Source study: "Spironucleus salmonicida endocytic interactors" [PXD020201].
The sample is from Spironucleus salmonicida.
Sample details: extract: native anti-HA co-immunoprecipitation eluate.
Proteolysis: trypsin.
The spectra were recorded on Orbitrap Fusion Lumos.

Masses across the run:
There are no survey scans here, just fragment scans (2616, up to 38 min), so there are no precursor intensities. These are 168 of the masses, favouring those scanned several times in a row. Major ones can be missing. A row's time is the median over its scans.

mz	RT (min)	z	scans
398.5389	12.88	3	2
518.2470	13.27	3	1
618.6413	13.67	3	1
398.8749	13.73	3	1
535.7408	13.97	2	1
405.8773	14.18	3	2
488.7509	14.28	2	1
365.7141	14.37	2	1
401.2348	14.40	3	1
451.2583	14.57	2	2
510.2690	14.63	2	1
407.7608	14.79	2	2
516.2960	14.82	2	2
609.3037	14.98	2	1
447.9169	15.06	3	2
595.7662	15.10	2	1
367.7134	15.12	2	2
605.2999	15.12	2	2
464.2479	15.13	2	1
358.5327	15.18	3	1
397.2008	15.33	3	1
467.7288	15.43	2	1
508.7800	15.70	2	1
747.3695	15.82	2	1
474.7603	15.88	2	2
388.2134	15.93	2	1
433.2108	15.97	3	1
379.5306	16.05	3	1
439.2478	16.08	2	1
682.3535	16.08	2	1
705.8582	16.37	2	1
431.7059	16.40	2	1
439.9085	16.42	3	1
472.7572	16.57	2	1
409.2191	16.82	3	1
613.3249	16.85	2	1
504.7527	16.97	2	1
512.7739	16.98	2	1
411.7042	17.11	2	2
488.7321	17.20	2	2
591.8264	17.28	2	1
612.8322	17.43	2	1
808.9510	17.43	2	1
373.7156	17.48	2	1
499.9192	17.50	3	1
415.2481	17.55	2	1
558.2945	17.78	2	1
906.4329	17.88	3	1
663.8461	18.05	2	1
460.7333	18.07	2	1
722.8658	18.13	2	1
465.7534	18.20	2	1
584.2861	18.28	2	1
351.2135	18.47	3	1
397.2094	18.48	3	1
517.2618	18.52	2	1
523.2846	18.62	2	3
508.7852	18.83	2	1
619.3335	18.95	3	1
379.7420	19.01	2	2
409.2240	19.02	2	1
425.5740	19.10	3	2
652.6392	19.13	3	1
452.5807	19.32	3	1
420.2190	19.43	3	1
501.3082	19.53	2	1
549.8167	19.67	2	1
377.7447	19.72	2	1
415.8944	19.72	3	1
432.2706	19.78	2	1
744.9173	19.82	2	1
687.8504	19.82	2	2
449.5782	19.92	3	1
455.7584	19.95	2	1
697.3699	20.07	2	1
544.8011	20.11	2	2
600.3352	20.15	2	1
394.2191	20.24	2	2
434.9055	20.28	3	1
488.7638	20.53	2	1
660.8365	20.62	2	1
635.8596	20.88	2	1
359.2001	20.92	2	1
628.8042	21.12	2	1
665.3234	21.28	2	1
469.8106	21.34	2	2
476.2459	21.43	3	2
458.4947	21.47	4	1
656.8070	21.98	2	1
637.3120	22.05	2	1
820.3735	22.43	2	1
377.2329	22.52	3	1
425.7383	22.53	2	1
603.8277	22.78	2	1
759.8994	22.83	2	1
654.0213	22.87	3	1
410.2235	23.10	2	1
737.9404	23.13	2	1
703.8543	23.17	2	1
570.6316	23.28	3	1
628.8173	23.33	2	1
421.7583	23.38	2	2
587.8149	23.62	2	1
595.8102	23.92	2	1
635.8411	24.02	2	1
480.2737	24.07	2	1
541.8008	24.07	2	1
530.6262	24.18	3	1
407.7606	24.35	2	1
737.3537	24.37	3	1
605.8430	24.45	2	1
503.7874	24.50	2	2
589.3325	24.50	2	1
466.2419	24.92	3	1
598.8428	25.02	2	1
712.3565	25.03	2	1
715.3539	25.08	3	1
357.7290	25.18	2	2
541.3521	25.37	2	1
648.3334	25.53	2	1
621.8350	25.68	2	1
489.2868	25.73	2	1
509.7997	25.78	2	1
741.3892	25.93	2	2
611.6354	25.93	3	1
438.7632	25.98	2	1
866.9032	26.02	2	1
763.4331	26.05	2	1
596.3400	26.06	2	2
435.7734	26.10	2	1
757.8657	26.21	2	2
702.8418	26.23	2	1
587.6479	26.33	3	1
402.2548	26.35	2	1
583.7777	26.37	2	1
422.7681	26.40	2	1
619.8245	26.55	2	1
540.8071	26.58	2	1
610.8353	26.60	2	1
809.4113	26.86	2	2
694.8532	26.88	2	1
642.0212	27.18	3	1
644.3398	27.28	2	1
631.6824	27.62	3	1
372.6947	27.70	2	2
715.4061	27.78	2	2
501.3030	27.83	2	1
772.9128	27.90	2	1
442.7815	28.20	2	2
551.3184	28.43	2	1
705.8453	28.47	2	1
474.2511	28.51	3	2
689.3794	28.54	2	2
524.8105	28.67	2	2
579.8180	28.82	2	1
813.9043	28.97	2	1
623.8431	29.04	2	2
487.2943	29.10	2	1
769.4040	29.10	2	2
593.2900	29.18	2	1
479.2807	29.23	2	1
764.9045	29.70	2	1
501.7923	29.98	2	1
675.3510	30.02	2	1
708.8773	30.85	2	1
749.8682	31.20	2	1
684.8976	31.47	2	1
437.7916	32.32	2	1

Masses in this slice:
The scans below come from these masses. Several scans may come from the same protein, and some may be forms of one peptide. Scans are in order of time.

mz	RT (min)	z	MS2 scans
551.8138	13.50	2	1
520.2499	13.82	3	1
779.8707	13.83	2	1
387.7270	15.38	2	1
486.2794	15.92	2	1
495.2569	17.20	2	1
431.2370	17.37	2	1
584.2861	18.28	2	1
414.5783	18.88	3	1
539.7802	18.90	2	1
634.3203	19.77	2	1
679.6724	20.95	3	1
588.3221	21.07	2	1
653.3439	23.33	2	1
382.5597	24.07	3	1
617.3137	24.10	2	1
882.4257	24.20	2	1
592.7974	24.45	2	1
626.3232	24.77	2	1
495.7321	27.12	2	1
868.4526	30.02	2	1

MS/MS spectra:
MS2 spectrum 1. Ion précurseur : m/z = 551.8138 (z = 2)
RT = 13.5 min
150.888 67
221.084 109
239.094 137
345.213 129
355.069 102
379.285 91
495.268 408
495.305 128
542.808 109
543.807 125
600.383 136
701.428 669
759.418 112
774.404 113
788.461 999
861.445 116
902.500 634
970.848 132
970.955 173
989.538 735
Peaks accounted for: 788.461 y7 | 989.538 y9 | 701.428 y6 | 902.500 y8 | 495.268 y9^2+ | 600.383 y5 | 345.213 y3 | 542.808 prec-H2O^2+
Putative peptide: LSNSTVRPTK
Match confidence: very strong
Not ruled out: nothing close

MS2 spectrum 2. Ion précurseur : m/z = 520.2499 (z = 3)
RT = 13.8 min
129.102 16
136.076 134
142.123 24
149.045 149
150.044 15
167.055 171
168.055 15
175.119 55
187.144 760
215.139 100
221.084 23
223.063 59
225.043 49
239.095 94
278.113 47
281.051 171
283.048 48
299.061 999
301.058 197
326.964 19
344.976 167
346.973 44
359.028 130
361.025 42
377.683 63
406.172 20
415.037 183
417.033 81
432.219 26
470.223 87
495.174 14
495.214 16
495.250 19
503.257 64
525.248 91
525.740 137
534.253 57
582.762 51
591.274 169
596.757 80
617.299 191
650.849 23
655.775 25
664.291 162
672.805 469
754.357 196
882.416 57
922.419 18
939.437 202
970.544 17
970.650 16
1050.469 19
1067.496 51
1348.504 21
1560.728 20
Peaks accounted for: 187.144 a2 | 672.805 y11^2+ | 939.437 y8 | 754.357 y6 | 617.299 y5 | 591.274 y10^2+ | 664.291 y11-NH3^2+ | 525.740 y9-NH3^2+ | 136.076 immonium Y | 215.139 b2 | 525.248 y9-H2O^2+ | 470.223 y8^2+ | 503.257 y4 | 377.683 y6^2+ | 882.416 y7 | 534.253 y9^2+ | 175.119 y1 | 1067.496 y9 | 582.762 y10-NH3^2+ | 278.113 internal YN | 432.219 y3 | 406.172 internal YNQ | 1050.469 y9-NH3 | 922.419 y8-NH3
Putative peptide: TIYNQGQHNAQER
Match confidence: very strong
Not ruled out: nothing close

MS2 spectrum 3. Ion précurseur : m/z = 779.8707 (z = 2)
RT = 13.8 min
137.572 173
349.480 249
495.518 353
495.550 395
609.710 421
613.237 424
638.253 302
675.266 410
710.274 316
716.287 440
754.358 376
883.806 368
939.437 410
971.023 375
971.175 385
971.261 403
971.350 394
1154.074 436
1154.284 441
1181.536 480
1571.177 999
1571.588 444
Peaks accounted for: 1181.536 y10 | 939.437 y8 | 754.358 y6
Putative peptide: TIYNQGQHNAQER
Match confidence: strong
Not ruled out: nothing close

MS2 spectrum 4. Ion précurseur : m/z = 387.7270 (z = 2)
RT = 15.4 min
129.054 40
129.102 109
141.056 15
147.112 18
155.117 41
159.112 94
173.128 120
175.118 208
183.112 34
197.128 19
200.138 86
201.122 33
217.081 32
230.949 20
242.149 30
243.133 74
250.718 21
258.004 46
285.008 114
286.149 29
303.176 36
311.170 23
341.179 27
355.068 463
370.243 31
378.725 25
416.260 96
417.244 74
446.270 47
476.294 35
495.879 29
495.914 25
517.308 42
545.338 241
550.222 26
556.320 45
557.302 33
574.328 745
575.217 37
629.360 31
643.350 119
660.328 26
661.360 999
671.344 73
Peaks accounted for: 661.360 y6 | 574.328 y5 | 175.118 y1 | 173.128 a2 | 643.350 y6-H2O | 416.260 y3 | 556.320 y5-H2O | 517.308 y4 | 303.176 y2 | 183.112 b2-H2O | 201.122 b2 | 557.302 y5-NH3 | 242.149 internal LQ | 286.149 y2-NH3 | 341.179 b4-H2O
Putative peptide: LSGTLQR
Match confidence: very strong
Not ruled out: nothing close

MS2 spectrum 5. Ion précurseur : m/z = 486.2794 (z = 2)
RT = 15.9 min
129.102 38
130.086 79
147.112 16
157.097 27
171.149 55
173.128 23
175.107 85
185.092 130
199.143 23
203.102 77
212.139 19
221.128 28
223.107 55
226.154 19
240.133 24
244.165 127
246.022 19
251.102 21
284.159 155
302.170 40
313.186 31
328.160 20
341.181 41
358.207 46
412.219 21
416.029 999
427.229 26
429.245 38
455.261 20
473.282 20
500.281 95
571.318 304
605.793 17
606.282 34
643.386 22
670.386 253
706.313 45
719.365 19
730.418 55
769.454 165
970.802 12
Peaks accounted for: 571.318 y6 | 670.386 y7 | 769.454 y8 | 284.159 b3-H2O | 185.092 b2-H2O | 244.165 y2 | 500.281 y5 | 175.107 a2 | 130.086 y1-NH3 | 203.102 b2 | 171.149 internal VV-CO | 358.207 y3 | 341.181 y3-NH3 | 302.170 b3 | 129.102 y1-H2O | 429.245 y4 | 313.186 internal VAAA | 199.143 internal VV | 412.219 y4-NH3 | 328.160 internal AAAN | 226.154 y2-H2O | 147.112 y1
Putative peptide: TTVVAAANPK
Match confidence: very strong
Not ruled out: nothing close

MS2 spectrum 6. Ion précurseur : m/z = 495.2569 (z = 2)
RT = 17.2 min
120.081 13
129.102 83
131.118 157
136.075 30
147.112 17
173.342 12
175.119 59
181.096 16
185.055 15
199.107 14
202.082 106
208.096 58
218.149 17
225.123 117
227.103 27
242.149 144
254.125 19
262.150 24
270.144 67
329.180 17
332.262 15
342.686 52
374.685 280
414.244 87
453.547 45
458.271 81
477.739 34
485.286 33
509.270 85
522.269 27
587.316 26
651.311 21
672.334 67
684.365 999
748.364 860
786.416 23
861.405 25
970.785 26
Peaks accounted for: 684.365 y6-CH4SO | 748.364 y6 | 374.685 y6^2+ | 242.149 b2 | 225.123 b2-NH3 | 458.271 y4-CH4SO | 175.119 y1 | 342.686 y6-CH4SO^2+ | 227.103 internal PE | 522.269 y4 | 587.316 y5-CH4SO | 262.150 y2 | 651.311 y5 | 199.107 internal PE-CO
Putative peptide: IQPEM(+15.99)LSR
Match confidence: strong
Not ruled out: nothing close

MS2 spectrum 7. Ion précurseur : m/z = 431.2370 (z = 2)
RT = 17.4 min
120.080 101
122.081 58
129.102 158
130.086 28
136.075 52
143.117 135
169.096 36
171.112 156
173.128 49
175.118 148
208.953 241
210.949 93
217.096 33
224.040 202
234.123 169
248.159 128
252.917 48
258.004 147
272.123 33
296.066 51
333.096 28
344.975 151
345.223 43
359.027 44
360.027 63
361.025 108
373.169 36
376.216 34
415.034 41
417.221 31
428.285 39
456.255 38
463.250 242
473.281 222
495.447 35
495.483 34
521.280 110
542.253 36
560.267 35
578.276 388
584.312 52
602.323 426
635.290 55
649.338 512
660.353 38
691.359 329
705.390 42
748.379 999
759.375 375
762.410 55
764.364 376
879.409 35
Peaks accounted for: 748.379 y7 | 578.276 y5 | 691.359 y6 | 463.250 y4 | 129.102 y1-H2O | 171.112 b2 | 143.117 a2 | 248.159 y2 | 373.169 internal GLDS | 560.267 y5-H2O | 376.216 y3 | 130.086 y1-NH3
Putative peptide: LGLDSQTK
Match confidence: very strong
Not ruled out: nothing close
Another precursor seems to contribute: VDGAAQFR, 2+, precursor 432.22. Ions: 175.118 y1 | 272.123 b3 | 521.280 y4 | 542.253 b6 | 649.338 y6 | 764.364 y7

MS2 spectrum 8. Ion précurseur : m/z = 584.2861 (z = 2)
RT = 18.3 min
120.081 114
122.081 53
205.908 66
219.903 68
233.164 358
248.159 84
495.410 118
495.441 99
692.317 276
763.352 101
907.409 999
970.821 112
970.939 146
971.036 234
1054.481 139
Peaks accounted for: 907.409 y10 | 233.164 a2 | 692.317 y7 | 1054.481 y11 | 120.081 immonium F | 763.352 y8 | 248.159 y2
Putative peptide: LFGSAGNASDTK
Match confidence: strong
Not ruled out: nothing close

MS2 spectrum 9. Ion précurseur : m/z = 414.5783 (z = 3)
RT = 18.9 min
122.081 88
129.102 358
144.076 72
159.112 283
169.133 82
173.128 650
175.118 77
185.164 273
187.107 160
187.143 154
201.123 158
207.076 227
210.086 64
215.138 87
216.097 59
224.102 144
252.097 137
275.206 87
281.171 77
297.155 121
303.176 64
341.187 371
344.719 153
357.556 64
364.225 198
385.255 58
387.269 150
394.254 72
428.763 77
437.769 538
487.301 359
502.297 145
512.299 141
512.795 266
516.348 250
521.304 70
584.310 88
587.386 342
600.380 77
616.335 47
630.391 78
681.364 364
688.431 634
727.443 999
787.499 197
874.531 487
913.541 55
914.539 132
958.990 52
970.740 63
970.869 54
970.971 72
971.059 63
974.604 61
Peaks accounted for: 688.431 y6 | 437.769 y8^2+ | 874.531 y8 | 487.301 y9^2+ | 129.102 y1-H2O | 587.386 y5 | 516.348 y4 | 787.499 y7 | 344.719 y6^2+ | 252.097 b3-NH3 | 275.206 y2 | 428.763 y8-H2O^2+ | 394.254 y7^2+ | 144.076 a2 | 357.556 y10^3+ | 385.255 y3-H2O
Putative peptide: NGPVSVTALQKK
Match confidence: very strong
Not ruled out: nothing close

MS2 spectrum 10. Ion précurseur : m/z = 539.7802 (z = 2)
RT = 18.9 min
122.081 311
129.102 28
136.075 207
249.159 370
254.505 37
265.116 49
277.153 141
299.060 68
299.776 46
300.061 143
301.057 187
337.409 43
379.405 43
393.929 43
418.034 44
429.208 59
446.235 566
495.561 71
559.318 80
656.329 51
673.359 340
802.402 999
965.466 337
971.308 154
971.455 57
Peaks accounted for: 802.402 y7 | 446.235 y4 | 249.159 a2 | 673.359 y6 | 965.466 y8 | 136.075 immonium Y | 277.153 b2 | 559.318 y5 | 429.208 y4-NH3 | 656.329 y6-NH3
Putative peptide: IYENLPSSR
Match confidence: very strong
Not ruled out: nothing close

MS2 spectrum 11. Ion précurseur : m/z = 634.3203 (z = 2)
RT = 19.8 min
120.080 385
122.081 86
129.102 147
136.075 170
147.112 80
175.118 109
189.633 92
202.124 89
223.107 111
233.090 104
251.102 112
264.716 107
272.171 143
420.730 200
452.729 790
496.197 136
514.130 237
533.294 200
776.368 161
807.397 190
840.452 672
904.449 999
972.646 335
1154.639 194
Peaks accounted for: 904.449 y8 | 452.729 y8^2+ | 840.452 y8-CH4SO | 420.730 y8-CH4SO^2+ | 807.397 y7 | 136.075 immonium Y | 129.102 y1-H2O | 251.102 b2 | 223.107 a2 | 233.090 b2-H2O | 147.112 y1
Putative peptide: YSLPSM(+15.99)QQVAK
Match confidence: strong
Not ruled out: nothing close

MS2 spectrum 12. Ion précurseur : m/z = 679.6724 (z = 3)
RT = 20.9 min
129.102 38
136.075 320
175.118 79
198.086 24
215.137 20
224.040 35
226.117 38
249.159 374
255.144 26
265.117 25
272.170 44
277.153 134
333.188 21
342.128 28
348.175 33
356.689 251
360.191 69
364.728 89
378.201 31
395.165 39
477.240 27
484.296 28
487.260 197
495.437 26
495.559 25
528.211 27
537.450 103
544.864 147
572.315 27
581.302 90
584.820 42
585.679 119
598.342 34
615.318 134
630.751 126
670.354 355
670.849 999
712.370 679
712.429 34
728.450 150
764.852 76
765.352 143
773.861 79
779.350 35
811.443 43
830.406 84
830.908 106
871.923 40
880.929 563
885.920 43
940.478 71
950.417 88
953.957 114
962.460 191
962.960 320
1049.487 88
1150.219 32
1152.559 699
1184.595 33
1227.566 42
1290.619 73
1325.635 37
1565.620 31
Peaks accounted for: 1152.559 y11 | 712.370 y7 | 880.929 y16^2+ | 249.159 a2 | 136.075 immonium Y | 962.960 y17^2+ 13C | 356.689 y7^2+ | 487.260 y5 | 962.460 y17^2+ | 765.352 y14-NH3^2+ | 615.318 y6 | 277.153 b2 | 830.908 y15^2+ 13C | 830.406 y15^2+ | 773.861 y14^2+ | 175.118 y1 | 764.852 y14-H2O^2+ | 940.478 y9 | 360.191 b3-H2O | 272.170 y2 | 811.443 y8 | 871.923 y16-H2O^2+ | 395.165 internal QEH | 226.117 internal PQ | 1325.635 b11 | 348.175 y7-NH3^2+ | 378.201 b3 | 342.128 internal PDE | 255.144 y2-NH3 | 265.117 internal YT | 215.137 internal TI
Putative peptide: IYTIQEHPDEVPQGGTPR
Match confidence: very strong
Not ruled out: nothing close

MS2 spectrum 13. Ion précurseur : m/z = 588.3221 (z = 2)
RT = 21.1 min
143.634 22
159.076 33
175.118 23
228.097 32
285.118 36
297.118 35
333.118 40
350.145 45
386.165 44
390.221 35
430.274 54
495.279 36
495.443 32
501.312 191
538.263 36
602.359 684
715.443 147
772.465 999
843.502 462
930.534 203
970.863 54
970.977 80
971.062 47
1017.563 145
Peaks accounted for: 772.465 y8 | 602.359 y6 | 843.502 y9 | 930.534 y10 | 501.312 y5 | 715.443 y7 | 1017.563 y11 | 430.274 y4 | 386.165 b5-H2O | 159.076 b2 | 228.097 b3-H2O | 175.118 y1
Putative peptide: GTSSAGLTAAAIR
Match confidence: very strong
Not ruled out: nothing close

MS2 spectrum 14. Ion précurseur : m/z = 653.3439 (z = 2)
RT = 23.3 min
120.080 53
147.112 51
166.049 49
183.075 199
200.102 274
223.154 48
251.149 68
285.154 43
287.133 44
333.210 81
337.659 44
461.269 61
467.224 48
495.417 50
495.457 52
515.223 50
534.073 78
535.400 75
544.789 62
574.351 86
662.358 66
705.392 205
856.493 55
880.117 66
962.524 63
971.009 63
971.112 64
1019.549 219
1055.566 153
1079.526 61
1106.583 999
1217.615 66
Peaks accounted for: 1106.583 y11 | 200.102 b2 | 1019.549 y10 | 705.392 y6 | 183.075 b2-NH3 | 574.351 y5 | 333.210 y3 | 1217.615 y12-NH3 | 962.524 y9 | 544.789 y11-H2O^2+ | 461.269 y4 | 147.112 y1 | 287.133 b3
Putative peptide: AQSGGSLMLQSVK
Match confidence: very strong
Not ruled out: nothing close

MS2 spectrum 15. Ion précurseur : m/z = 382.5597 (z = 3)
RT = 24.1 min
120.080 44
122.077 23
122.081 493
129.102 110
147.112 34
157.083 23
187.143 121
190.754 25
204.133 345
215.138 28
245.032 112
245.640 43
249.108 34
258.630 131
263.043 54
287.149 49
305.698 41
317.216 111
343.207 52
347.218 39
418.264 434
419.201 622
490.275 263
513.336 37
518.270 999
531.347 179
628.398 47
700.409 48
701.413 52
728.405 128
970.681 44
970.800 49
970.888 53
Peaks accounted for: 518.270 b4 | 419.201 b3 | 418.264 y4 | 204.133 y2 | 490.275 a4 | 531.347 y5 | 728.405 b6 | 187.143 internal LT-CO | 317.216 y3 | 129.102 y1-H2O | 287.149 b2-NH3 | 700.409 a6 | 628.398 y6 | 120.080 immonium F | 305.698 y6-H2O^2+ | 513.336 y5-H2O | 147.112 y1 | 215.138 internal LT
Putative peptide: FRDVPLTIGK
Match confidence: very strong
Not ruled out: nothing close

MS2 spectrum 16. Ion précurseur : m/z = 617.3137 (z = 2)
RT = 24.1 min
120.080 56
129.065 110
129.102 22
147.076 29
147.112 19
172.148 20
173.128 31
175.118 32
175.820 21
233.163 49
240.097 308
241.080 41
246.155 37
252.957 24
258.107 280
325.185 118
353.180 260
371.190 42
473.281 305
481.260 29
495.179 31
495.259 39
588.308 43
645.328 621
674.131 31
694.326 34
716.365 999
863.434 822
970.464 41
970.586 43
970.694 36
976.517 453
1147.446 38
Peaks accounted for: 716.365 y7 | 863.434 y8 | 645.328 y6 | 976.517 y9 | 240.097 b2-H2O | 473.281 y4 | 258.107 b2 | 353.180 b3-H2O | 129.065 internal AG | 120.080 immonium F | 588.308 y5 | 371.190 b3 | 241.080 b2-NH3 | 970.464 b9-H2O | 246.155 y2 | 175.118 y1
Putative peptide: EQLFAGDNIAR
Match confidence: very strong
Not ruled out: nothing close

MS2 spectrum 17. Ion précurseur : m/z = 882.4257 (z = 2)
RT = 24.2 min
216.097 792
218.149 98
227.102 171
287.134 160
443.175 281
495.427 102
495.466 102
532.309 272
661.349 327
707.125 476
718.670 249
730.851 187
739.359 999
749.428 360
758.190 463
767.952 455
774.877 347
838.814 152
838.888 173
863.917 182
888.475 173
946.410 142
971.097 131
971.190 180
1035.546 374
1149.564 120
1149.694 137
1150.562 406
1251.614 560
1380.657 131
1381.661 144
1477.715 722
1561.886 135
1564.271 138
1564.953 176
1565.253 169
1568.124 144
Peaks accounted for: 739.359 y13^2+ | 216.097 b2 | 1477.715 y13 | 1251.614 y11 | 1150.562 y10 | 1035.546 y9 | 774.877 y14^2+ | 661.349 y6 | 443.175 internal PETD | 532.309 y5 | 730.851 y13-NH3^2+ | 888.475 y8 | 227.102 internal PE | 287.134 b3 | 1381.661 y12 13C | 1380.657 y12 | 218.149 y2
Putative peptide: TNAPETDFQVENSLAK
Match confidence: very strong
Not ruled out: nothing close

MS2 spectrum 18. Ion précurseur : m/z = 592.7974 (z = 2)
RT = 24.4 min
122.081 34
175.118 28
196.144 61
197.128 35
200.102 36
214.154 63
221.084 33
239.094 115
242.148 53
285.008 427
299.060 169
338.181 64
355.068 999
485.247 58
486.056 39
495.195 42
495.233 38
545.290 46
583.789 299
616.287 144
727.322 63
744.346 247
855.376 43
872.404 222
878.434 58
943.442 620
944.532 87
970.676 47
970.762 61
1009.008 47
Peaks accounted for: 943.442 y7 | 583.789 prec-H2O^2+ | 744.346 y5 | 872.404 y6 | 616.287 y4 | 338.181 y2 | 727.322 y5-NH3 | 214.154 a2 | 485.247 y3 | 242.148 b2 | 855.376 y6-NH3 | 200.102 internal AQ | 175.118 y1
Putative peptide: QLAQQMFYR
Match confidence: very strong
Not ruled out: nothing close

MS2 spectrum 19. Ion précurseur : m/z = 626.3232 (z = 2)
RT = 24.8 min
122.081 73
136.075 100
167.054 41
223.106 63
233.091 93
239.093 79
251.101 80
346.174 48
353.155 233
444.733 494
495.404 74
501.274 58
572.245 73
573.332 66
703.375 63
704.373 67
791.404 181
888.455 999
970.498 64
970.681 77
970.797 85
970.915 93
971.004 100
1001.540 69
Compared with scan 11, this peptide measures about 15.99 Da lighter. The peaks in common include scan 11's b2. Shifted by that mass, divided by the ion's charge: that scan's y7 to 791.404, y8 to 888.455, y8^2+ to 444.733.
Peaks accounted for: 888.455 y8 | 444.733 y8^2+ | 791.404 y7 | 136.075 immonium Y | 233.091 b2-H2O | 251.101 b2 | 572.245 internal PSMQQ | 1001.540 y9 | 704.373 y6 | 573.332 y5 | 223.106 a2 | 501.274 y9^2+ | 346.174 b3-H2O
Putative peptide: YSLPSMQQVAK
Match confidence: very strong
Not ruled out: nothing close

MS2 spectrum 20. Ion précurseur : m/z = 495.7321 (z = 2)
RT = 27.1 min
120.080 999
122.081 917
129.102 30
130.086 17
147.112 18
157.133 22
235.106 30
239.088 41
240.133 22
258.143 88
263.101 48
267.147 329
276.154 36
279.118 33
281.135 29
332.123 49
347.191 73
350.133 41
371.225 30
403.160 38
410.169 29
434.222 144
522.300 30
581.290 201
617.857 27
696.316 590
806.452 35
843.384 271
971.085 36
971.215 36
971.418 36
Peaks accounted for: 120.080 immonium F | 696.316 y6 | 267.147 a2 | 843.384 y7 | 581.290 y5 | 434.222 y4 | 258.143 y2-H2O | 347.191 y3 | 332.123 internal DFS-H2O | 263.101 internal FD | 350.133 internal DFS | 276.154 y2 | 235.106 internal FS | 129.102 y1-H2O | 410.169 b3 | 147.112 y1 | 130.086 y1-NH3
Putative peptide: FFDFSAEK
Match confidence: very strong
Not ruled out: nothing close

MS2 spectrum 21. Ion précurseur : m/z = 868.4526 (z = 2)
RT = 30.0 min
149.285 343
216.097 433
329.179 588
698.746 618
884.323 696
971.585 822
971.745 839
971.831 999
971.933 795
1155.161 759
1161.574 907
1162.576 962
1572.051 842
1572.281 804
Peaks accounted for: 1162.576 b11 13C | 1161.574 b11 | 329.179 b3 | 216.097 b2
Putative peptide: SQLFVPVTSDSFSPPK
Match confidence: very weak
Not ruled out: nothing close

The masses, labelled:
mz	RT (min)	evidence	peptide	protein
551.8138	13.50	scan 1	LSNSTVRPTK	Kinesin motor domain-containing protein (V6M2C7)
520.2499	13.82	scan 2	TIYNQGQHNAQER	Chaperone protein DnaJ (V6LST3)
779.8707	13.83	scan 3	TIYNQGQHNAQER	Chaperone protein DnaJ (V6LST3)
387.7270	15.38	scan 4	LSGTLQR	Uncharacterized protein (A0A9P8LL29)
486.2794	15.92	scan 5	TTVVAAANPK	DNA helicase (V6LLV5)
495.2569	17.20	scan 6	IQPEM(+15.99)LSR	DNA helicase (V6LLV5)
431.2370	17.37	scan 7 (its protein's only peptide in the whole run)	LGLDSQTK	Uncharacterized protein (V6LQ39) (rests on one peptide)
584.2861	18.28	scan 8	LFGSAGNASDTK	Uncharacterized protein (V6LU86)
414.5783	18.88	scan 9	NGPVSVTALQKK	DNA helicase (V6LLV5)
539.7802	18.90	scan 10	IYENLPSSR	Uncharacterized protein (V6LU86)
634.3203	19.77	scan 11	YSLPSM(+15.99)QQVAK	Uncharacterized protein (A0A9P8LL29)
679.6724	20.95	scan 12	IYTIQEHPDEVPQGGTPR	DNA helicase (V6LLV5)
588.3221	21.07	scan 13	GTSSAGLTAAAIR	DNA helicase (V6LLV5)
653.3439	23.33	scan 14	AQSGGSLMLQSVK	Uncharacterized protein (V6LU86)
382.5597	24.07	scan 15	FRDVPLTIGK	DNA helicase (V6LLV5)
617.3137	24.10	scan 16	EQLFAGDNIAR	Uncharacterized protein (V6LU86)
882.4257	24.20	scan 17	TNAPETDFQVENSLAK	Kinesin motor domain-containing protein (V6M2C7)
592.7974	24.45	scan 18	QLAQQMFYR	Chaperone protein DnaJ (V6LST3)
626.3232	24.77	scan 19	YSLPSMQQVAK	Uncharacterized protein (A0A9P8LL29)
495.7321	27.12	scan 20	FFDFSAEK	Uncharacterized protein (V6LU86)
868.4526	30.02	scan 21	SQLFVPVTSDSFSPPK (only a guess)	DNA helicase (V6LLV5), if the peptide is right

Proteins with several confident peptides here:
- Scans 1 and 17: 2 peptides of Kinesin motor domain-containing protein (SS50377_12376, V6M2C7). These scans cover residues 265-274 and 381-396 of its 731 residues.
- Scans 2, 3 and 18: 2 peptides of Chaperone protein DnaJ (SS50377_12093, V6LST3). These scans cover residues 489-501 and 513-521 of its 569 residues.
- Scans 4, 11 and 19: 2 peptides of Uncharacterized protein (SS50377_28143, A0A9P8LL29). These scans cover residues 313-319 and 398-408 of its 608 residues.
- Scans 5, 6, 9, 12, 13 and 15: 6 peptides of DNA helicase (SS50377_14234, V6LLV5). These scans cover residues 102-111, 184-201, 356-368, 430-439, 521-528 and 609-620 of its 654 residues. Scan 21 may belong here too.
- Scans 8, 10, 14, 16 and 20: 5 peptides of Uncharacterized protein (SS50377_11690, V6LU86). These scans cover residues 195-202, 332-340, 538-548, 553-564 and 583-595 of its 661 residues.